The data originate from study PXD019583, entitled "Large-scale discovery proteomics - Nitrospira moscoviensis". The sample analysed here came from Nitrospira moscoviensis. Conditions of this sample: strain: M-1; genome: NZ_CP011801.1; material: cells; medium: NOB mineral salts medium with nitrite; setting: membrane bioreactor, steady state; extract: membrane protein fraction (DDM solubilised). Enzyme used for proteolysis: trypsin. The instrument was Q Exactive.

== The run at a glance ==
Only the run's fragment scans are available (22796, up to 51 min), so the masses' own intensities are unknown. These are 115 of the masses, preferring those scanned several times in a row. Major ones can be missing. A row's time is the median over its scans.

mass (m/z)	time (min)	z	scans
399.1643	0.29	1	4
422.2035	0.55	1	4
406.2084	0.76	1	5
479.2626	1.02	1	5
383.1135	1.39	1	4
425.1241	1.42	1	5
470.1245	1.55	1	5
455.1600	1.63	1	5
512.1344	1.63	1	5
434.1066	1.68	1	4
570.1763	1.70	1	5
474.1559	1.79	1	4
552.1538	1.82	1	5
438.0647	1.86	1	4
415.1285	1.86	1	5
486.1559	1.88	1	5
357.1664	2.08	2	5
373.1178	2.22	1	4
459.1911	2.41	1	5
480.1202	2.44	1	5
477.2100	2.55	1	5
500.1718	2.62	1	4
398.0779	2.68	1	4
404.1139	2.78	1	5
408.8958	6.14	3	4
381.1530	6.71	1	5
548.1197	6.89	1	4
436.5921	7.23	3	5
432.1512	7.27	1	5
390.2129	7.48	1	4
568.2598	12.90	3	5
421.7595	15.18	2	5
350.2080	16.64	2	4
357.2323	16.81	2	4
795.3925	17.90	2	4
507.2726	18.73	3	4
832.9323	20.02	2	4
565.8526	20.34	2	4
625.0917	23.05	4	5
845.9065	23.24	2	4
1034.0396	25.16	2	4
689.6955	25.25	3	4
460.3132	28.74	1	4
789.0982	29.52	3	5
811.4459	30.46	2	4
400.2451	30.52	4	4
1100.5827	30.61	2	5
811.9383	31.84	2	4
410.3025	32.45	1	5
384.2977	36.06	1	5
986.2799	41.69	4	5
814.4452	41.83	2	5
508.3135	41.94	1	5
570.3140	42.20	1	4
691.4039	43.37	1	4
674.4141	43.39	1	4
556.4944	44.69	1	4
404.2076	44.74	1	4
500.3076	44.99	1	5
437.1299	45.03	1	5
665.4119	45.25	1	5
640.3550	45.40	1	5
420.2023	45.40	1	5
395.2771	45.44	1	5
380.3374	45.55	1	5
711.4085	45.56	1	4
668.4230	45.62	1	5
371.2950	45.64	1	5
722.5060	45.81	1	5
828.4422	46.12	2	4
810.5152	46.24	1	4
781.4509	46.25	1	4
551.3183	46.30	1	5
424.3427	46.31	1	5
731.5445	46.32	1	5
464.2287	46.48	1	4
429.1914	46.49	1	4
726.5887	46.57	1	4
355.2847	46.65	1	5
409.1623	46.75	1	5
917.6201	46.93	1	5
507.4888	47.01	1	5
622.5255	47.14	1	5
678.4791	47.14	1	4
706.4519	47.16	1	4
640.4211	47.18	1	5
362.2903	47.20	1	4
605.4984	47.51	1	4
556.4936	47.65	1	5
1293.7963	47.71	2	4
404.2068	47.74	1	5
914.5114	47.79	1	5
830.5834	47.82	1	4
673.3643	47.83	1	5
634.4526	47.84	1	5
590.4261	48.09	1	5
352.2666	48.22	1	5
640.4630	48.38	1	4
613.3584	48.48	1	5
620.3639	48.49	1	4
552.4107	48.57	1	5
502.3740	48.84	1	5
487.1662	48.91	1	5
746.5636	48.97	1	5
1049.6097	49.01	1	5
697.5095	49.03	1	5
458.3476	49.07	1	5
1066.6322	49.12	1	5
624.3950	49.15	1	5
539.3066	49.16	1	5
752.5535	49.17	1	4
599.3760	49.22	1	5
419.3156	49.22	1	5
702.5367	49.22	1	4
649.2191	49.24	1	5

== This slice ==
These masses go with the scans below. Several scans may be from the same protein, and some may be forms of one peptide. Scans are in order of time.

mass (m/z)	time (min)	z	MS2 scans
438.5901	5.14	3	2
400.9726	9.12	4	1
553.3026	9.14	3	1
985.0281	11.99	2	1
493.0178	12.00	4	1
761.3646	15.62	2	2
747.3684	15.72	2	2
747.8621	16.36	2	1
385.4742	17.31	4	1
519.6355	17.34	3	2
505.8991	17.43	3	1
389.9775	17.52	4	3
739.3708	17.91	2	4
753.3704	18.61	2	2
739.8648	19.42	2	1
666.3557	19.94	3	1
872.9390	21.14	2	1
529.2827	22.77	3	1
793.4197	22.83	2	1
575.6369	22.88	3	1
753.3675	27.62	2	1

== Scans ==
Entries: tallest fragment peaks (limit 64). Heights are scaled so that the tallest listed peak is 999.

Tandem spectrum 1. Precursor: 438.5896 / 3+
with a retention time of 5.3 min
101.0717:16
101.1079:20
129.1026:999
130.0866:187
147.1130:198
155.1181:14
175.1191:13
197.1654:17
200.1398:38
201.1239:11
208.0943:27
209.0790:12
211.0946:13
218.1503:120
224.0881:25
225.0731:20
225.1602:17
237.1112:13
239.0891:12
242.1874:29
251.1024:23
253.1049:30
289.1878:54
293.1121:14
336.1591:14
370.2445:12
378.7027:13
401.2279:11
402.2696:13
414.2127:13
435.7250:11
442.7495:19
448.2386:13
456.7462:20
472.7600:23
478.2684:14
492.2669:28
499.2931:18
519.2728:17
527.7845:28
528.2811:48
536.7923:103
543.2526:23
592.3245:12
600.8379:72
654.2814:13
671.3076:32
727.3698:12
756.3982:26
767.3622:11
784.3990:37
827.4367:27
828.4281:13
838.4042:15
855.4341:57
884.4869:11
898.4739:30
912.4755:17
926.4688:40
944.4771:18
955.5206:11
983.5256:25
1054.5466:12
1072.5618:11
Peaks accounted for: 129.1026 (y1-H2O) | 147.1130 (y1) | 130.0866 (y1-NH3) | 218.1503 (y2) | 536.7923 (y9++) | 600.8379 (y10++) | 289.1878 (y3) | 528.2811 (y9-NH3++) | 200.1398 (y2-H2O) | 242.1874 (b2) | 527.7845 (y9-H2O++) | 472.7600 (y8++) | 543.2526 (QERE internal) | 456.7462 (b7++) | 101.1079 (imm(K)) | 499.2931 (b4) | 912.4755 (b7) | 225.1602 (b2-NH3) | 101.0717 (imm(Q)) | 448.2386 (b7-NH3++) | 402.2696 (y4) | 370.2445 (b3) | 1054.5466 (y9-H2O) | 592.3245 (y10-NH3++) | 1072.5618 (y9) | 201.1239 (y2-NH3)
Proposed sequence: LKQEREQLAAK - 0.99

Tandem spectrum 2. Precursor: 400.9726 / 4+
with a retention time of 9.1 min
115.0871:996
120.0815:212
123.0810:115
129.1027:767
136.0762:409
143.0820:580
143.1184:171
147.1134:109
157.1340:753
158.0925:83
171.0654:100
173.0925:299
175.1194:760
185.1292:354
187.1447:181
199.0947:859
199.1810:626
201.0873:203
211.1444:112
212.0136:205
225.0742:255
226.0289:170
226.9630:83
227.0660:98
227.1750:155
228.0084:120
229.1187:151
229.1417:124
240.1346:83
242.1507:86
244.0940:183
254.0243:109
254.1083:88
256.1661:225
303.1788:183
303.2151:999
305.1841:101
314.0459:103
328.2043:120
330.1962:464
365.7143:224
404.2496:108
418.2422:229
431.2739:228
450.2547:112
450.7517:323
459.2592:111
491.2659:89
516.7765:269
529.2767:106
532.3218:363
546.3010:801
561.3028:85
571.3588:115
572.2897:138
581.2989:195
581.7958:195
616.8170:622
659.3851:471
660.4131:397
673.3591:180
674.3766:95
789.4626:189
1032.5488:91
Peaks accounted for: 115.0871 (a2) | 175.1194 (y1) | 616.8170 (y10++) | 143.0820 (b2) | 660.4131 (y5) | 532.3218 (y4) | 450.7517 (y7-NH3++) | 516.7765 (y8++) | 431.2739 (y3) | 256.1661 (b3) | 581.2989 (y9++) | 581.7958 (y9++ isotope) | 789.4626 (y6) | 303.1788 (y2) | 673.3591 (y11++) | 572.2897 (y9-H2O++) | 450.2547 (y7-H2O++) | 459.2592 (y7++) | 1032.5488 (y8) | 158.0925 (y1-NH3)
Proposed sequence: AALLAEDQEKTKQR - 0.99

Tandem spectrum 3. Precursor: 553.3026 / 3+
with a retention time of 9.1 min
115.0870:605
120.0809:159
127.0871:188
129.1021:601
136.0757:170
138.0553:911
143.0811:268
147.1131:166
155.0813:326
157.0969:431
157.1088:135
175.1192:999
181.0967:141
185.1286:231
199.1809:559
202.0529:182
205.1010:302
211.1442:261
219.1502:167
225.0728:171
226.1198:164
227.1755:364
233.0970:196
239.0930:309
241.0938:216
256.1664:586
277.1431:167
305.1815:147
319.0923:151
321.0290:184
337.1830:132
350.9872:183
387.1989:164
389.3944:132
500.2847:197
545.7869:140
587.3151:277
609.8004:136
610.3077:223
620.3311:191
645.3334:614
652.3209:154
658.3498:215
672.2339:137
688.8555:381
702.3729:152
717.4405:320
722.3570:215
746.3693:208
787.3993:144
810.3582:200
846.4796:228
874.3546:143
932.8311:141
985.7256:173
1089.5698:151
Peaks accounted for: 175.1192 (y1) | 645.3334 (y10++) | 115.0870 (a2) | 256.1664 (b3) | 717.4405 (y5) | 143.0811 (b2) | 846.4796 (y6) | 1089.5698 (y8) | 609.8004 (y9++) | 157.1088 (y1-H2O)
Proposed sequence: AALLAEDQEKTK[Carbamidomethyl]QR - 0.35; alternatively AALLAEDQEK[Carbamidomethyl]TKQR - 0.35

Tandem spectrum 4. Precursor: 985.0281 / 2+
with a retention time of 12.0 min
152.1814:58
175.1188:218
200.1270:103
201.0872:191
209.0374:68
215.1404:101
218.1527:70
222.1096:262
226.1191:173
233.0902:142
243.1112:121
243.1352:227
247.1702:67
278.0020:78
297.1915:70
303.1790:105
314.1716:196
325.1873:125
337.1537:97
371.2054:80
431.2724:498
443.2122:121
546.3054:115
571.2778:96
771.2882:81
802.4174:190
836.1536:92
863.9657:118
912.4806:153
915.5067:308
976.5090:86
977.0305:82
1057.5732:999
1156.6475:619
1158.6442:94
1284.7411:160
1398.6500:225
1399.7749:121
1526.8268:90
Peaks accounted for: 1057.5732 (y9) | 1156.6475 (y10) | 431.2724 (y3) | 915.5067 (y7) | 243.1352 (b2) | 175.1188 (y1) | 314.1716 (b3) | 201.0872 (EA internal) | 802.4174 (y6) | 1284.7411 (y11) | 912.4806 (b8) | 243.1112 (QN internal) | 443.2122 (b4) | 863.9657 (y15++) | 546.3054 (y4) | 303.1790 (y2) | 215.1404 (a2) | 571.2778 (b5) | 1526.8268 (y13) | 976.5090 (precursor-NH3++) | 371.2054 (QNK internal)
Proposed sequence: LEAEQNKVAALQQDKQR - 0.99

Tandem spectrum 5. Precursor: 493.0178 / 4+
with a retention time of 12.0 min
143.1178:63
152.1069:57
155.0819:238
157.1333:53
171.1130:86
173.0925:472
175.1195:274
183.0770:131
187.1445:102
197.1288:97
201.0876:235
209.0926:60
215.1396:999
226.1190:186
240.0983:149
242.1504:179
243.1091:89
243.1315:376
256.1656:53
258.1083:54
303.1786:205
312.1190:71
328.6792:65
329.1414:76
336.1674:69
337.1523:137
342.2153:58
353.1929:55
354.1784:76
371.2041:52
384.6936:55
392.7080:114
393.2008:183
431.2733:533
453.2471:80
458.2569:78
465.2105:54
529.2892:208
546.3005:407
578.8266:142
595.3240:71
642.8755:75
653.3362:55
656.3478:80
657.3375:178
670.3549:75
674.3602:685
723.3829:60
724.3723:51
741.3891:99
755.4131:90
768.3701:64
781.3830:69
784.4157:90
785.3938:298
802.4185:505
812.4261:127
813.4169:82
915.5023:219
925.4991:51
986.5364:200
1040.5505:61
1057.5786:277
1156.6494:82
The same neutral mass as scan 4, at another charge and at about the same time. Recurring here: that scan's y1, y2, y3, y4, y6, y7, y9 and y10.
Peaks accounted for: 215.1396 (a2) | 674.3602 (y5) | 431.2733 (y3) | 802.4185 (y6) | 173.0925 (EA-CO internal) | 546.3005 (y4) | 243.1315 (b2) | 785.3938 (y6-NH3) | 1057.5786 (y9) | 175.1195 (y1) | 201.0876 (EA internal) | 915.5023 (y7) | 529.2892 (y9++) | 303.1786 (y2) | 986.5364 (y8) | 393.2008 (y6-NH3++) | 242.1504 (LQ internal) | 657.3375 (y5-NH3) | 240.0983 (EQ-H2O internal) | 578.8266 (y10++) | 183.0770 (EA-H2O internal) | 392.7080 (y6-H2O++) | 755.4131 (y13-NH3++) | 243.1091 (QN internal) | 171.1130 (VA internal) | 1156.6494 (y10) | 813.4169 (b7) | 656.3478 (y5-H2O) | 458.2569 (y7++) | 642.8755 (y11++) | 328.6792 (y5-H2O++) | 143.1178 (VA-CO internal) | 1040.5505 (y9-NH3) | 342.2153 (NKV internal) | 258.1083 (EQ internal) | 256.1656 (AAL internal) | 371.2041 (QNK internal)
Proposed sequence: LEAEQNKVAALQQDKQR - 0.99

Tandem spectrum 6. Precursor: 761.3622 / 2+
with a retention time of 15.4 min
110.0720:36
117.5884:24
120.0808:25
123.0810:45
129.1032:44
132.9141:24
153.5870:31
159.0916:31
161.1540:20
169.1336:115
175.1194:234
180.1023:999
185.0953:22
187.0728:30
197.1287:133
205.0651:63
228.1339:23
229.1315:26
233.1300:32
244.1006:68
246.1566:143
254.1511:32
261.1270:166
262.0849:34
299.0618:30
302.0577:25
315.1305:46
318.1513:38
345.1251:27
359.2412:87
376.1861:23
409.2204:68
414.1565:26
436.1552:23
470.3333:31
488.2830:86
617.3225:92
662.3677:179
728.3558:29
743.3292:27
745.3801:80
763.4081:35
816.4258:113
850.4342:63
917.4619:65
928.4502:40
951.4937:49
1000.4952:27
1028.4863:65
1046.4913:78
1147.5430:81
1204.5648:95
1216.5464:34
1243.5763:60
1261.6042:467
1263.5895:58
Peaks accounted for: 1261.6042 (y12) | 175.1194 (y1) | 261.1270 (b2) | 246.1566 (y2) | 197.1287 (b2-CH4SO) | 816.4258 (y7) | 1204.5648 (y11) | 617.3225 (y5) | 359.2412 (y3) | 488.2830 (y4) | 1147.5430 (y10) | 745.3801 (y6) | 917.4619 (y8) | 205.0651 (M[Oxidation]G internal) | 1243.5763 (y12-H2O) | 318.1513 (b3) | 262.0849 (M[Oxidation]GG internal) | 233.1300 (a2) | 254.1511 (b3-CH4SO) | 187.0728 (GT[Formyl] internal) | 728.3558 (y6-NH3) | 1000.4952 (y9-H2O) | 229.1315 (y2-NH3)
Proposed sequence: LM[Oxidation]GGT[Formyl]TTAQEEIAR - 0.55; alternatively LM[Oxidation]GGTT[Formyl]TAQEEIAR - 0.35

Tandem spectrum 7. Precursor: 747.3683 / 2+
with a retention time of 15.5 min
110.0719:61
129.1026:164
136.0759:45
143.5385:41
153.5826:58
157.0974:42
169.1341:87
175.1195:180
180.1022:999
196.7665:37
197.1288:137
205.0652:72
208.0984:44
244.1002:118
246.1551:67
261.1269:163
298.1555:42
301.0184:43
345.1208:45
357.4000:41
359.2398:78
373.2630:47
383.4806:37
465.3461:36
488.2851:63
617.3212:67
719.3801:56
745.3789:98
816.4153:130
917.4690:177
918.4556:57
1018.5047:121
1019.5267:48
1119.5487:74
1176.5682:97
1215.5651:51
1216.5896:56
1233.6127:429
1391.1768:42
Peaks accounted for: 1233.6127 (y12) | 175.1195 (y1) | 917.4690 (y8) | 261.1269 (b2) | 197.1288 (b2-CH4SO) | 816.4153 (y7) | 1018.5047 (y9) | 745.3789 (y6) | 1176.5682 (y11) | 359.2398 (y3) | 1119.5487 (y10) | 205.0652 (M[Oxidation]G internal) | 617.3212 (y5) | 246.1551 (y2) | 488.2851 (y4) | 1216.5896 (y12-NH3)
Proposed sequence: LM[Oxidation]GGTTTAQEEIAR - 0.99

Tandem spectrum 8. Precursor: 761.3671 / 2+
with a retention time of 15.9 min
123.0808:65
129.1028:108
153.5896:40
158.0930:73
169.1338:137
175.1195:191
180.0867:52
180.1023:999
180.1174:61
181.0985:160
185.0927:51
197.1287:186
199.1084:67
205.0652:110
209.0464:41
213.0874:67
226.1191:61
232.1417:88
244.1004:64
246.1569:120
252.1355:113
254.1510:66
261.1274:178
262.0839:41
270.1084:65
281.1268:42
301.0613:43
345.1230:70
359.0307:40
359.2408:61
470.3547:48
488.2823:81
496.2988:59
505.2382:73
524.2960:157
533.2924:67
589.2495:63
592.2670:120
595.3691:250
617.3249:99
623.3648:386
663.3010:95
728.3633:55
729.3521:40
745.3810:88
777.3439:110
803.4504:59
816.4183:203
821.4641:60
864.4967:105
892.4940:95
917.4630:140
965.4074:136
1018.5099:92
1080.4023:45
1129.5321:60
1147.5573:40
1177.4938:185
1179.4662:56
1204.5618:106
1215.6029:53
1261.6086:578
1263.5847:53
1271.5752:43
Compared with scan 7, this peptide measures about 28.00 Da heavier. The peaks in common include that scan's y2, y3, y4, y5, y6, y7, y8 and y9. Shifted by that mass: that scan's y10 to 1147.5573, y11 to 1204.5618, y12 to 1261.6086.
Peaks accounted for: 1261.6086 (y12) | 816.4183 (y7) | 175.1195 (y1) | 197.1287 (b2-CH4SO) | 261.1274 (b2) | 917.4630 (y8) | 246.1569 (y2) | 777.3439 (b8) | 1204.5618 (y11) | 617.3249 (y5) | 1018.5099 (y9) | 745.3810 (y6) | 488.2823 (y4) | 158.0930 (y1-NH3) | 254.1510 (b3-CH4SO) | 359.2408 (y3) | 1129.5321 (y10-H2O) | 728.3633 (y6-NH3) | 262.0839 (M[Oxidation]GG internal) | 1147.5573 (y10)
Proposed sequence: LM[Oxidation]GGT[Formyl]TTAQEEIAR - 0.85

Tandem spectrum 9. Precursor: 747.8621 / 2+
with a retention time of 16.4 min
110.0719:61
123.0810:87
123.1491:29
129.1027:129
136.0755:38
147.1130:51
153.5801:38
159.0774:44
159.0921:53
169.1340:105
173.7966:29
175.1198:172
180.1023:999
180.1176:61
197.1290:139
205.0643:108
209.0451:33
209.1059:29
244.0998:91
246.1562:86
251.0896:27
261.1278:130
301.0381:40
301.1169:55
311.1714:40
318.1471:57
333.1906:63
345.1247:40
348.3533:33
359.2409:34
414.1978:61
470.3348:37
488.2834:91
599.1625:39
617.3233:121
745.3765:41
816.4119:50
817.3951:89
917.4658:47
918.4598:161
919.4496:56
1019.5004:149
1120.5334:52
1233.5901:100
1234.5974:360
Against scan 7, the neutral mass is about 0.99 Da heavier. Shared peaks include scan 7's b2, y1, y2, y3, y4 and y5. Shifted by that mass: scan 7's y7 to 817.3951, y8 to 918.4598, y9 to 1019.5004, y10 to 1120.5334, y12 to 1234.5974.
Peaks accounted for: 1234.5974 (y12) | 175.1198 (y1) | 918.4598 (y8) | 1019.5004 (y9) | 197.1290 (b2-CH4SO) | 261.1278 (b2) | 617.3233 (y5) | 488.2834 (y4) | 817.3951 (y7) | 246.1562 (y2) | 318.1471 (b3) | 1120.5334 (y10) | 311.1714 (b4-CH4SO) | 359.2409 (y3)
Proposed sequence: LM[Oxidation]GGTTTAQ[Deamidated]EEIAR - 0.70

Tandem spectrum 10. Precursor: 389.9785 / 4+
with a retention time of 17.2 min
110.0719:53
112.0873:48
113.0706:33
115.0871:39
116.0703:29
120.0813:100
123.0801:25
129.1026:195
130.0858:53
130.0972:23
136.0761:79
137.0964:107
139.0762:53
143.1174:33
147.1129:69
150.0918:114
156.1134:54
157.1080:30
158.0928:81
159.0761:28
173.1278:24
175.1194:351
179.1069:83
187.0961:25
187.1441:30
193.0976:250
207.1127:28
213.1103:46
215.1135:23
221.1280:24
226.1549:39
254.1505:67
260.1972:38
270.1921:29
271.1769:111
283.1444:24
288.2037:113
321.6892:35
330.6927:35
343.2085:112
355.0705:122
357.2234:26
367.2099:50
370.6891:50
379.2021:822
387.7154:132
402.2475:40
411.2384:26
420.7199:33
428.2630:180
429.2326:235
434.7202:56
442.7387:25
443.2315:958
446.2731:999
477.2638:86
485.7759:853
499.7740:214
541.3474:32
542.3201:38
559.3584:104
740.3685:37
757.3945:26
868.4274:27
Peaks accounted for: 446.2731 (y4) | 443.2315 (b7++) | 379.2021 (b6++) | 175.1194 (y1) | 499.7740 (b8++) | 428.2630 (y4-H2O) | 288.2037 (y2) | 271.1769 (y2-NH3) | 559.3584 (y5) | 158.0928 (y1-NH3) | 434.7202 (b7-NH3++) | 370.6891 (b6-NH3++) | 112.0873 (imm(R-NH3)) | 740.3685 (b6-NH3) | 321.6892 (b5++) | 541.3474 (y5-H2O) | 157.1080 (y1-H2O) | 270.1921 (b2) | 159.0761 (GT internal) | 868.4274 (b7-NH3) | 357.2234 (b3) | 757.3945 (b6)
Proposed sequence: RLSERDQLIGTLR - 0.99

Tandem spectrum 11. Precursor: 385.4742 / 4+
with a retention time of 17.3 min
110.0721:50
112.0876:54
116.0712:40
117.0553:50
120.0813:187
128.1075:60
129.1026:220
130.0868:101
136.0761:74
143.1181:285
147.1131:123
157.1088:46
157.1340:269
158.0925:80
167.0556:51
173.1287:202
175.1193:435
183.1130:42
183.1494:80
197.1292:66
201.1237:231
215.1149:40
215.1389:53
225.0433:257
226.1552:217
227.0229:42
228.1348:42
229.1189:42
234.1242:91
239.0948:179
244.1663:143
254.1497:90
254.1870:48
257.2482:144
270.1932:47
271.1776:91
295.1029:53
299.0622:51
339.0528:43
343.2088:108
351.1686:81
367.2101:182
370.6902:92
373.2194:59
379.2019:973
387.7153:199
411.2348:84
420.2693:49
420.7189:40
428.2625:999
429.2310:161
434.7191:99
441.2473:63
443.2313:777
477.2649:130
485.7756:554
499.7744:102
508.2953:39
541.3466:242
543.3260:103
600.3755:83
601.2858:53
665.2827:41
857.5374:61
Compared with scan 10, this peptide measures about 18.02 Da lighter. The peaks in common include scan 10's b2, b6++, b7++, b8++ and y1. Moved by the same mass: that scan's y4 to 428.2625, y5 to 541.3466.
Peaks accounted for: 428.2625 (y4) | 379.2019 (b6++) | 443.2313 (b7++) | 175.1193 (y1) | 541.3466 (y5) | 201.1237 (LS internal) | 173.1287 (LS-CO internal) | 499.7744 (b8++) | 434.7191 (b7-NH3++) | 370.6902 (b6-NH3++) | 271.1776 (y5++) | 254.1497 (IGT[Dehydrated] internal) | 411.2348 (y4-NH3) | 158.0925 (y1-NH3) | 197.1292 (T[Dehydrated]L internal) | 112.0876 (imm(R-NH3)) | 270.1932 (b2) | 157.1088 (y1-H2O) | 183.1130 (LS-H2O internal)
Proposed sequence: RLSERDQLIGT[Dehydrated]LR - 0.85

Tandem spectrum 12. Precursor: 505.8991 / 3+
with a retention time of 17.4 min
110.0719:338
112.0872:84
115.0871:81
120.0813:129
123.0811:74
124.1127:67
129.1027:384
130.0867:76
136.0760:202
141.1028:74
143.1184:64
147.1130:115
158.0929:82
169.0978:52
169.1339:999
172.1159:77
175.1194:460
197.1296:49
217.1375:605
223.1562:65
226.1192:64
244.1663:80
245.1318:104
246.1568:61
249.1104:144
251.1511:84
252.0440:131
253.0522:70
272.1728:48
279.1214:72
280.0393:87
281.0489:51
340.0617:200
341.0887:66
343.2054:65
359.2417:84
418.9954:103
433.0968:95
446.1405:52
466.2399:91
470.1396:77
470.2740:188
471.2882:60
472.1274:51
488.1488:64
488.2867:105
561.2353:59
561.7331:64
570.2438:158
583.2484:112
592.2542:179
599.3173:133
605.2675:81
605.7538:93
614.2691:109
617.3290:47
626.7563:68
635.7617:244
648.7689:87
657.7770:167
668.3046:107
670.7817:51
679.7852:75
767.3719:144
Peaks accounted for: 217.1375 (a2) | 175.1194 (y1) | 470.2740 (y4-H2O) | 488.2867 (y4) | 245.1318 (b2) | 112.0872 (imm(R-NH3)) | 359.2417 (y3) | 158.0929 (y1-NH3) | 246.1568 (y2)
Proposed sequence: LMGGTTTAQEEIAR with a calcium ion in place of two protons (+37.947 Da); the site is not settled - 0.40

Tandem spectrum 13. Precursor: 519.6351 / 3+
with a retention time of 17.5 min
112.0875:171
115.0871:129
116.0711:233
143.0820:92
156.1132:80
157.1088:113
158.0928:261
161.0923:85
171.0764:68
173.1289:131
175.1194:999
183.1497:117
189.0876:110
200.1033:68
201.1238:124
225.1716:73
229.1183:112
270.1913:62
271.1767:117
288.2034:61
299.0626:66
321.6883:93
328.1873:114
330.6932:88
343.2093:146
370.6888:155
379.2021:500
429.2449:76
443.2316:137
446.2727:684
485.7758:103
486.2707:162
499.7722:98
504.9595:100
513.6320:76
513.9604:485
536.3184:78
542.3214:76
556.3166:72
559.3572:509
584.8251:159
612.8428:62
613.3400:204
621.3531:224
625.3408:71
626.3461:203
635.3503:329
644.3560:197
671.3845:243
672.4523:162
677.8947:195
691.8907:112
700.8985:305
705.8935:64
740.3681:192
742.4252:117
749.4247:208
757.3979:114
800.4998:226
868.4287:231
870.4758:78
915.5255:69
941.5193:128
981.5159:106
Same neutral mass as scan 10, in a different charge state and at about the same time. The peaks in common include scan 10's b6, b6++, b7++, b8++, y1, y2, y4 and y5.
Peaks accounted for: 175.1194 (y1) | 446.2727 (y4) | 559.3572 (y5) | 379.2021 (b6++) | 513.9604 (precursor-NH3+++) | 635.3503 (b11++) | 700.8985 (y12++) | 158.0928 (y1-NH3) | 868.4287 (b7-NH3) | 800.4998 (y7) | 626.3461 (b11-H2O++) | 644.3560 (y11++) | 740.3681 (b6-NH3) | 112.0875 (imm(R-NH3)) | 486.2707 (b4) | 584.8251 (b10++) | 370.6888 (b6-NH3++) | 443.2316 (b7++) | 173.1289 (LS-CO internal) | 201.1238 (LS internal) | 271.1767 (y2-NH3) | 757.3979 (b6) | 157.1088 (y1-H2O) | 691.8907 (b12++) | 981.5159 (b8-NH3) | 499.7722 (b8++) | 321.6883 (b5++) | 536.3184 (y9++) | 513.6320 (precursor-H2O+++) | 429.2449 (y4-NH3) | 556.3166 (b9++) | 625.3408 (b5-NH3) | 915.5255 (y8) | 270.1913 (b2) | 288.2034 (y2)
Proposed sequence: RLSERDQLIGTLR - 0.99

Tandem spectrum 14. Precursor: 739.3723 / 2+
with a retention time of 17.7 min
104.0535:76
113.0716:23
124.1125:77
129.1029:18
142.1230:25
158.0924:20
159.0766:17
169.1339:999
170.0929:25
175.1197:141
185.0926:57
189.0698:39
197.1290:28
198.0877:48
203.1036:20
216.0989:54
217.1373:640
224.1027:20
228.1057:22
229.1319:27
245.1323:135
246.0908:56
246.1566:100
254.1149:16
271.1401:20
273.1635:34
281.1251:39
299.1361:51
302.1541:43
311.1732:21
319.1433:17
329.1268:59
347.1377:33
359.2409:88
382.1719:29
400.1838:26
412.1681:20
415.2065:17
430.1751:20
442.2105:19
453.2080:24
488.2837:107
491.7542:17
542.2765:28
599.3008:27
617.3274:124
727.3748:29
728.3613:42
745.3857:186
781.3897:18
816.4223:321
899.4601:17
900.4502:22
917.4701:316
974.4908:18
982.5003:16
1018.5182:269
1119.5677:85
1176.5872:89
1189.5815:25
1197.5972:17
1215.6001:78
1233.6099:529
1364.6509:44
Relative to scan 7, the neutral mass is about 15.99 Da lighter. The peaks in common include scan 7's y5, y6, y7, y8, y9, y10, y11 and y12. Shifted by that mass: scan 7's b2 to 245.1323.
Peaks accounted for: 217.1373 (a2) | 1233.6099 (y12) | 816.4223 (y7) | 917.4701 (y8) | 1018.5182 (y9) | 745.3857 (y6) | 175.1197 (y1) | 245.1323 (b2) | 617.3274 (y5) | 488.2837 (y4) | 246.1566 (y2) | 1176.5872 (y11) | 359.2409 (y3) | 1119.5677 (y10) | 1215.6001 (y12-H2O) | 104.0535 (imm(M)) | 185.0926 (TT-H2O internal) | 246.0908 (MGG internal) | 216.0989 (GGT internal) | 198.0877 (GGT-H2O internal) | 1364.6509 (y13) | 302.1541 (b3) | 728.3613 (y6-NH3) | 189.0698 (MG internal) | 347.1377 (MGGT internal) | 727.3748 (y6-H2O) | 229.1319 (y2-NH3) | 900.4502 (y8-NH3) | 158.0924 (y1-NH3) | 203.1036 (TT internal) | 442.2105 (b5-H2O) | 899.4601 (y8-H2O) | 159.0766 (GT internal)
Proposed sequence: LMGGTTTAQEEIAR - 0.99

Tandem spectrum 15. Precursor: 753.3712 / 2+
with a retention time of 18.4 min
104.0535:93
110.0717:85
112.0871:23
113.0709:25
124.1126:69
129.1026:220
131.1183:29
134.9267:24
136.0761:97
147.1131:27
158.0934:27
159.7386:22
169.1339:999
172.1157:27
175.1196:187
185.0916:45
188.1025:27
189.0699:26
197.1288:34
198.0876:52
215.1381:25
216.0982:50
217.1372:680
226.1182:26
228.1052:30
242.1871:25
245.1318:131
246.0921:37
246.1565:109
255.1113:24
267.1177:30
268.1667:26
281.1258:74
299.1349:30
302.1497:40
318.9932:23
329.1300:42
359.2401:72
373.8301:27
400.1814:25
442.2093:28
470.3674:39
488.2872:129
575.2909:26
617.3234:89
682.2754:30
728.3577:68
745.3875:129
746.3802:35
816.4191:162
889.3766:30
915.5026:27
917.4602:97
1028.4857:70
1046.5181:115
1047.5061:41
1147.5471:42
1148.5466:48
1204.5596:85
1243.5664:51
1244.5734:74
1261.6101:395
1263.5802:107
Compared with scan 8, the neutral mass is about 15.99 Da lighter. The peaks in common include scan 8's y4, y5, y6, y7, y8, y10, y11 and y12. Moved by the same mass: that scan's b2 to 245.1318.
Peaks accounted for: 217.1372 (a2) | 1261.6101 (y12) | 175.1196 (y1) | 816.4191 (y7) | 245.1318 (b2) | 488.2872 (y4) | 745.3875 (y6) | 1046.5181 (y9) | 246.1565 (y2) | 917.4602 (y8) | 104.0535 (imm(M)) | 617.3234 (y5) | 1204.5596 (y11) | 1244.5734 (y12-NH3) | 359.2401 (y3) | 1028.4857 (y9-H2O) | 728.3577 (y6-NH3) | 198.0876 (GGT-H2O internal) | 1243.5664 (b12-NH3) | 216.0982 (GGT internal) | 1148.5466 (y10 isotope) | 1147.5471 (y10) | 302.1497 (b3) | 246.0921 (MGG internal) | 442.2093 (b5-H2O) | 158.0934 (y1-NH3) | 189.0699 (MG internal) | 112.0871 (imm(R-NH3))
Proposed sequence: LMGGTT[Formyl]TAQEEIAR - 0.85

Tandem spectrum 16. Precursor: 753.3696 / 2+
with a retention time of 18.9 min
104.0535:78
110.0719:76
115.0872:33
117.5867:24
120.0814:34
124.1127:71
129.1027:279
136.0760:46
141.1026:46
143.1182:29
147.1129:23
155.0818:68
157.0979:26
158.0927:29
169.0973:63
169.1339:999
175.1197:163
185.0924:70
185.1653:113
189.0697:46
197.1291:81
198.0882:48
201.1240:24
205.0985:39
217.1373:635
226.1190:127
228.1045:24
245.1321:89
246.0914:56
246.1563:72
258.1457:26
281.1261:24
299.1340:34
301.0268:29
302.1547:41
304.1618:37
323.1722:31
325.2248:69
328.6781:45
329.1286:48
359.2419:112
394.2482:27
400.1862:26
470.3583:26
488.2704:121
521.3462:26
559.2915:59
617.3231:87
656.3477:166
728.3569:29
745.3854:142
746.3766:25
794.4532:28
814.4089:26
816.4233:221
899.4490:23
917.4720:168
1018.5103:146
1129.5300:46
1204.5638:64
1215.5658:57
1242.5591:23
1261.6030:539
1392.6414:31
Same precursor as scan 15. A modification may sit on another residue here, which would move the fragments between the two sites. The peaks in common include scan 15's y2, y3, y5, y6, y7, y8, y11 and y12.
Peaks accounted for: 217.1373 (a2) | 1261.6030 (y12) | 816.4233 (y7) | 917.4720 (y8) | 175.1197 (y1) | 1018.5103 (y9) | 745.3854 (y6) | 359.2419 (y3) | 245.1321 (b2) | 617.3231 (y5) | 104.0535 (imm(M)) | 246.1563 (y2) | 1204.5638 (y11) | 246.0914 (MGG internal) | 189.0697 (MG internal) | 302.1547 (b3) | 1392.6414 (y13) | 728.3569 (y6-NH3) | 158.0927 (y1-NH3) | 899.4490 (y8-H2O) | 1242.5591 (b12-H2O)
Proposed sequence: LMGGT[Formyl]TTAQEEIAR - 0.85

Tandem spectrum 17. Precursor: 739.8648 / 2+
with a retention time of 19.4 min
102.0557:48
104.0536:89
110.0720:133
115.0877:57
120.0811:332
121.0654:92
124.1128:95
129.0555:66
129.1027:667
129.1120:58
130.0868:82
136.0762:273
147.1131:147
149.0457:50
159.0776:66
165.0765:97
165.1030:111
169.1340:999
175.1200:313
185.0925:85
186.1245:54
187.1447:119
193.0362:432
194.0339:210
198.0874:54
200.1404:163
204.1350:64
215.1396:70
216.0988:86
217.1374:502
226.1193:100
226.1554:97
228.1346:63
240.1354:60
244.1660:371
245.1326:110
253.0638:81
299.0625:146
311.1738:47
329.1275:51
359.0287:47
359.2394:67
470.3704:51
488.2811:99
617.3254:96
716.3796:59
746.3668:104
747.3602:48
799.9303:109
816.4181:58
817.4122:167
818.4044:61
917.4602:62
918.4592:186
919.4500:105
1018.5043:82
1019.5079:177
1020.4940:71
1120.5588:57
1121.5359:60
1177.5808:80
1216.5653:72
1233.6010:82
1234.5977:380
Compared with scan 14, this peptide measures about 0.98 Da heavier. Recurring here: that scan's b2, y1, y3, y4 and y5. Moved by the same mass: that scan's y6 to 746.3668, y7 to 817.4122, y8 to 918.4592, y9 to 1019.5079, y10 to 1120.5588.
Peaks accounted for: 217.1374 (a2) | 1234.5977 (y12) | 175.1200 (y1) | 918.4592 (y8) | 1019.5079 (y9) | 817.4122 (y7) | 245.1326 (b2) | 746.3668 (y6) | 488.2811 (y4) | 617.3254 (y5) | 104.0536 (imm(M)) | 216.0988 (GGT internal) | 1177.5808 (y11) | 1216.5653 (y12-H2O) | 359.2394 (y3) | 1120.5588 (y10) | 198.0874 (GGT-H2O internal) | 102.0557 (imm(E))
Proposed sequence: LMGGTTTAQ[Deamidated]EEIAR - 0.99

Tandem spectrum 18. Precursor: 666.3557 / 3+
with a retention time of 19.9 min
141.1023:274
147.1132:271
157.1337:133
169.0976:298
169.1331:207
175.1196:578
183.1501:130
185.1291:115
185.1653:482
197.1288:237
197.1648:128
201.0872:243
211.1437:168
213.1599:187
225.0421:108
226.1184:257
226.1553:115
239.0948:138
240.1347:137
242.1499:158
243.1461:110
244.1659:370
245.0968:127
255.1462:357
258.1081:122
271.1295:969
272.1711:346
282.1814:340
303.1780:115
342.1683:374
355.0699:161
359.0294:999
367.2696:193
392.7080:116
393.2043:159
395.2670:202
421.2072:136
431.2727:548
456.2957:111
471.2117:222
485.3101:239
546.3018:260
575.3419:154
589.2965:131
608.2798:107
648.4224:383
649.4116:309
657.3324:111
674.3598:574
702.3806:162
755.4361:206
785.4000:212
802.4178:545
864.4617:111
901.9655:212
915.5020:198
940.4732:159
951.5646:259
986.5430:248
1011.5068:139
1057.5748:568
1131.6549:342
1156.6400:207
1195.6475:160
Relative to scan 5, the neutral mass is about 28.00 Da heavier. Recurring here: that scan's y3, y4, y5, y6, y7, y8, y9 and y10. Shifted by that mass: that scan's b2 to 271.1295.
Peaks accounted for: 271.1295 (b2) | 175.1196 (y1) | 674.3598 (y5) | 1057.5748 (y9) | 431.2727 (y3) | 802.4178 (y6) | 342.1683 (b3) | 546.3018 (y4) | 986.5430 (y8) | 201.0872 (EA internal) | 471.2117 (b4) | 785.4000 (y6-NH3) | 1156.6400 (y10) | 915.5020 (y7) | 1195.6475 (b11) | 393.2043 (y6-NH3++) | 940.4732 (b8) | 242.1499 (LQ internal) | 1011.5068 (b9) | 421.2072 (b7++) | 157.1337 (AL-CO internal) | 258.1081 (EQ internal) | 392.7080 (y6-H2O++) | 303.1780 (y2) | 185.1291 (AL internal) | 657.3324 (y5-NH3) | 243.1461 (NK internal)
Proposed sequence: [Formyl]-LEAEQNKVAALQQDKQR - 0.90

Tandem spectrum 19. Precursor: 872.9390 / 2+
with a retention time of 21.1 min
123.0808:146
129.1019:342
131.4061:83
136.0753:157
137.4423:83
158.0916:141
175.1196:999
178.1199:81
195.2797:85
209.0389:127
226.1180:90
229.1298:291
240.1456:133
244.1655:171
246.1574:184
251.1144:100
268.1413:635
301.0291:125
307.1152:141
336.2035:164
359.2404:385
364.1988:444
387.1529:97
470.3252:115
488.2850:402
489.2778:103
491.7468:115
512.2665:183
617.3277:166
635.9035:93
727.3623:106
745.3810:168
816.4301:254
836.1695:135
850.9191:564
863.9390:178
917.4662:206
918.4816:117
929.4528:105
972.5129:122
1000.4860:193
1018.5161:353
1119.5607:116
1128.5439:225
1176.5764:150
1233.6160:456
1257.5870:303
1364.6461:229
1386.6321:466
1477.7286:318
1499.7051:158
Compared with scan 14, the neutral mass is about 267.13 Da heavier. Shared peaks include scan 14's y6, y7, y8, y9, y10, y11, y12 and y13. Moved by the same mass: that scan's b2 to 512.2665 (b4 here).
Peaks accounted for: 175.1196 (y1) | 268.1413 (b2) | 1386.6321 (b13) | 1233.6160 (y12) | 364.1988 (b3-NH3) | 488.2850 (y4) | 359.2404 (y3) | 1018.5161 (y9) | 1477.7286 (y14) | 1257.5870 (b12) | 229.1298 (y2-NH3) | 816.4301 (y7) | 1364.6461 (y13) | 1128.5439 (b11) | 917.4662 (y8) | 1000.4860 (b10) | 246.1574 (y2) | 512.2665 (b4) | 863.9390 (precursor-H2O++) | 745.3810 (y6) | 617.3277 (y5) | 1499.7051 (b14) | 1176.5764 (y11) | 158.0916 (y1-NH3) | 240.1456 (a2) | 1119.5607 (y10) | 491.7468 (b10-H2O++) | 727.3623 (b7) | 929.4528 (b9) | 251.1144 (b2-NH3) | 387.1529 (QEE internal)
Proposed sequence: [Gln->pyro-Glu]-QRLMGGTTTAQEEIAR - 0.99

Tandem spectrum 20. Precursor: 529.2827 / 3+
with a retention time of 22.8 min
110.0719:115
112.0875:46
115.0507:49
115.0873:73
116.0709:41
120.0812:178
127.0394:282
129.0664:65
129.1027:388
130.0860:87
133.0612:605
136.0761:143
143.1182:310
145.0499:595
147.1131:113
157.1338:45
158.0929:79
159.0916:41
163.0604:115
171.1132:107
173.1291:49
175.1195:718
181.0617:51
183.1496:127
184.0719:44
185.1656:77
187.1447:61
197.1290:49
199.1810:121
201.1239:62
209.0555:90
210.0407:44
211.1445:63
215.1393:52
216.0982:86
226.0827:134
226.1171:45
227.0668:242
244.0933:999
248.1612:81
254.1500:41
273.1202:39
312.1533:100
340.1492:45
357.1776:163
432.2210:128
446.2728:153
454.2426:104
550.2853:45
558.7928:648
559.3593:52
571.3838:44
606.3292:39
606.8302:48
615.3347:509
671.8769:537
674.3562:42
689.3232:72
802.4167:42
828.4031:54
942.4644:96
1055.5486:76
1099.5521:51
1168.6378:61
Peaks accounted for: 244.0933 (b2) | 175.1195 (y1) | 558.7928 (y10++) | 671.8769 (y12++) | 615.3347 (y11++) | 143.1182 (IG-CO internal) | 227.0668 (b2-NH3) | 357.1776 (b3) | 226.0827 (b2-H2O) | 432.2210 (y4) | 171.1132 (IG internal) | 216.0982 (a2) | 158.0929 (y1-NH3) | 689.3232 (y6) | 187.1447 (TL-CO internal) | 828.4031 (y7-NH3) | 215.1393 (TL internal) | 1099.5521 (y10-NH3) | 197.1290 (TL-H2O internal) | 606.8302 (y11-H2O++ isotope) | 112.0875 (imm(R-NH3)) | 340.1492 (b3-NH3) | 606.3292 (y11-H2O++) | 273.1202 (y2-NH3)
Proposed sequence: DQLIGTLRQEAADR - 0.90

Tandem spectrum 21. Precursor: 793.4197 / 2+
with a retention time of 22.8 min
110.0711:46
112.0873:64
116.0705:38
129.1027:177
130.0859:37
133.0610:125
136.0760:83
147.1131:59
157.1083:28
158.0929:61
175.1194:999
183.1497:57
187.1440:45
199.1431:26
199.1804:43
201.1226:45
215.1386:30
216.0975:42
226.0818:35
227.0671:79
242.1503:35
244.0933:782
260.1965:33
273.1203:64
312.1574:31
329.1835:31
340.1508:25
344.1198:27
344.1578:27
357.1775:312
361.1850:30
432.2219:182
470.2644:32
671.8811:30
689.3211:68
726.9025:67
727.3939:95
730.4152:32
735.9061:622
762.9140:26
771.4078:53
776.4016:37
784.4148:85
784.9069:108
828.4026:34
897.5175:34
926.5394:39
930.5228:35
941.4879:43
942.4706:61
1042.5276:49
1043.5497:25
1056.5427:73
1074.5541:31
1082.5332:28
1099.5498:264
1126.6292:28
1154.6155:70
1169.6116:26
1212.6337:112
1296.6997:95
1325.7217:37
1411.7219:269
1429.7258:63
The same neutral mass as scan 20, at another charge and at about the same time. Shared peaks include that scan's b2, b3, y1, y4, y6 and y12++.
Peaks accounted for: 175.1194 (y1) | 244.0933 (b2) | 735.9061 (y13++) | 357.1775 (b3) | 1411.7219 (b13) | 1099.5498 (y10-NH3) | 432.2219 (y4) | 1212.6337 (y11-NH3) | 784.9069 (precursor-NH3++) | 1296.6997 (b12) | 727.3939 (y13-NH3++) | 784.4148 (precursor-H2O++) | 227.0671 (b2-NH3) | 1154.6155 (b10) | 689.3211 (y6) | 726.9025 (y13-H2O++) | 273.1203 (y2-NH3) | 112.0873 (imm(R-NH3)) | 158.0929 (y1-NH3) | 1042.5276 (y9-NH3) | 187.1440 (TL-CO internal) | 941.4879 (y8-NH3) | 216.0975 (a2) | 1325.7217 (y12-NH3) | 242.1503 (QL internal) | 226.0818 (b2-H2O) | 828.4026 (y7-NH3) | 897.5175 (b8) | 470.2644 (b4) | 329.1835 (a3) | 361.1850 (y3) | 215.1386 (TL internal) | 671.8811 (y12++) | 157.1083 (y1-H2O) | 1126.6292 (a10) | 344.1578 (y3-NH3) | 340.1508 (b3-NH3)
Proposed sequence: DQLIGTLRQEAADR - 0.99

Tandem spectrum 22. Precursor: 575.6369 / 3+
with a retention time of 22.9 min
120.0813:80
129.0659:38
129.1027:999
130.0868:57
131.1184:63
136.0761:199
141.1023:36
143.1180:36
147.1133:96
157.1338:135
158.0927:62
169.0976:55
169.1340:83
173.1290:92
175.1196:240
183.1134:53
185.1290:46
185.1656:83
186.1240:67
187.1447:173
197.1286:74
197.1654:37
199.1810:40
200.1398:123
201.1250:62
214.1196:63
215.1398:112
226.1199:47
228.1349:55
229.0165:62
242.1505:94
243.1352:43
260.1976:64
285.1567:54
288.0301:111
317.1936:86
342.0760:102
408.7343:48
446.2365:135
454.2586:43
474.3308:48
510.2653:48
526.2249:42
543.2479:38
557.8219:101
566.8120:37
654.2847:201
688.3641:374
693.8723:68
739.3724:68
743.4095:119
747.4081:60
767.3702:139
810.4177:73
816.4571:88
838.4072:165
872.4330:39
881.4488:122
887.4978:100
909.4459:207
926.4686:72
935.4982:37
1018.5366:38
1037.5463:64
Peaks accounted for: 688.3641 (y6) | 175.1196 (y1) | 909.4459 (b8) | 654.2847 (b5) | 838.4072 (b7) | 767.3702 (b6) | 446.2365 (y4) | 881.4488 (a8) | 887.4978 (y8) | 816.4571 (y7) | 317.1936 (y3) | 810.4177 (a7) | 739.3724 (a6) | 1037.5463 (b9) | 158.0927 (y1-NH3) | 408.7343 (y7++) | 510.2653 (b9-H2O++) | 526.2249 (b4) | 566.8120 (b10-H2O++)
Proposed sequence: [Gln->pyro-Glu]-QEREQLAAKLEEAAR - 0.99

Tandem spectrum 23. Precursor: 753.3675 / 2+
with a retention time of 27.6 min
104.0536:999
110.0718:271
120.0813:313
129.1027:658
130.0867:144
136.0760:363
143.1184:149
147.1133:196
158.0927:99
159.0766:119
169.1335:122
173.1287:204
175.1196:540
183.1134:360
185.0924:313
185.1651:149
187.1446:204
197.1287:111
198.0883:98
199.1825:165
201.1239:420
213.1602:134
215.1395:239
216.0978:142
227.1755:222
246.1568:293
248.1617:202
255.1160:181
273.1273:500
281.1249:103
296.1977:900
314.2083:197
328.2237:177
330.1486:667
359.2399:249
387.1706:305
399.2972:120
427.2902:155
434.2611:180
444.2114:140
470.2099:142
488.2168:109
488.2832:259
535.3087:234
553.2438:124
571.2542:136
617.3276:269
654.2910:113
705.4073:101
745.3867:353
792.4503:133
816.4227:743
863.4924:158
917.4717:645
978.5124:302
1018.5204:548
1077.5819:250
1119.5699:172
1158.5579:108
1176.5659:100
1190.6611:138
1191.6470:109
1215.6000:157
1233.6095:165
The same precursor as scan 16, but 9 min later. A modification may sit on another residue here, which would move the fragments between the two sites. Recurring here: that scan's y1, y2, y3, y5, y6, y7, y8 and y9.
Peaks accounted for: 104.0536 (imm(M)) | 816.4227 (y7) | 330.1486 (b3) | 917.4717 (y8) | 1018.5204 (y9) | 175.1196 (y1) | 273.1273 (b2) | 745.3867 (y6) | 387.1706 (b4) | 246.1568 (y2) | 617.3276 (y5) | 488.2832 (y4) | 359.2399 (y3) | 255.1160 (b2-H2O) | 1119.5699 (y10) | 1233.6095 (y12) | 1215.6000 (y12-H2O) | 470.2099 (b5-H2O) | 216.0978 (GGT internal) | 571.2542 (b6-H2O) | 159.0766 (GT internal) | 488.2168 (b5) | 158.0927 (y1-NH3) | 198.0883 (GGT-H2O internal)
Proposed sequence: [Formyl]-LMGGTTTAQEEIAR - 0.85

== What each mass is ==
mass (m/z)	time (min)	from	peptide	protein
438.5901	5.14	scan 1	LKQEREQLAAK	OmpA-like domain-containing protein (A0A0K2GD97)
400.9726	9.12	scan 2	AALLAEDQEKTKQR	OmpA-like domain-containing protein (A0A0K2GD97)
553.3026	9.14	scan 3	AALLAEDQEKTK[Carbamidomethyl]QR (only a guess)	OmpA-like domain-containing protein (A0A0K2GD97), if the peptide is right
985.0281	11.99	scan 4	LEAEQNKVAALQQDKQR	OmpA-like domain-containing protein (A0A0K2GD97)
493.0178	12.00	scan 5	LEAEQNKVAALQQDKQR	OmpA-like domain-containing protein (A0A0K2GD97)
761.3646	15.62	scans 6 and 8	LM[Oxidation]GGT[Formyl]TTAQEEIAR	OmpA-like domain-containing protein (A0A0K2GD97)
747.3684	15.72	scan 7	LM[Oxidation]GGTTTAQEEIAR	OmpA-like domain-containing protein (A0A0K2GD97)
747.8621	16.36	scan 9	LM[Oxidation]GGTTTAQ[Deamidated]EEIAR (uncertain)	OmpA-like domain-containing protein (A0A0K2GD97), if the peptide is right
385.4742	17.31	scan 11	RLSERDQLIGT[Dehydrated]LR	OmpA-like domain-containing protein (A0A0K2GD97)
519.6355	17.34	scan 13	RLSERDQLIGTLR	OmpA-like domain-containing protein (A0A0K2GD97)
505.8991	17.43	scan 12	LMGGTTTAQEEIAR plus a calcium ion in place of two protons (+37.947 Da), site not determined (only a guess)	OmpA-like domain-containing protein (A0A0K2GD97), if the peptide is right
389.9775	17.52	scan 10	RLSERDQLIGTLR	OmpA-like domain-containing protein (A0A0K2GD97)
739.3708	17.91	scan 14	LMGGTTTAQEEIAR	OmpA-like domain-containing protein (A0A0K2GD97)
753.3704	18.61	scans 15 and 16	LMGGT[Formyl]TTAQEEIAR	OmpA-like domain-containing protein (A0A0K2GD97)
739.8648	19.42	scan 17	LMGGTTTAQ[Deamidated]EEIAR	OmpA-like domain-containing protein (A0A0K2GD97)
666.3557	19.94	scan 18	[Formyl]-LEAEQNKVAALQQDKQR	OmpA-like domain-containing protein (A0A0K2GD97)
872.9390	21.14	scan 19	[Gln->pyro-Glu]-QRLMGGTTTAQEEIAR	OmpA-like domain-containing protein (A0A0K2GD97)
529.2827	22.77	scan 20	DQLIGTLRQEAADR	OmpA-like domain-containing protein (A0A0K2GD97)
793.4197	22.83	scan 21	DQLIGTLRQEAADR	OmpA-like domain-containing protein (A0A0K2GD97)
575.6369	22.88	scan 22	[Gln->pyro-Glu]-QEREQLAAKLEEAAR	OmpA-like domain-containing protein (A0A0K2GD97)
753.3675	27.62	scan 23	[Formyl]-LMGGTTTAQEEIAR	OmpA-like domain-containing protein (A0A0K2GD97)

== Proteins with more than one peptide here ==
- Scans 1, 2, 4, 5, 6, 7, 8, 10, 11, 13, 14, 15, 16, 17, 18, 19, 20, 21, 22 and 23: 8 peptides of OmpA-like domain-containing protein (NITMOv2_2507, A0A0K2GD97). These scans cover residues 187-217, 238-256, 263-276 and 294-310 of its 513 residues. Scans 3, 9 and 12 may belong here too.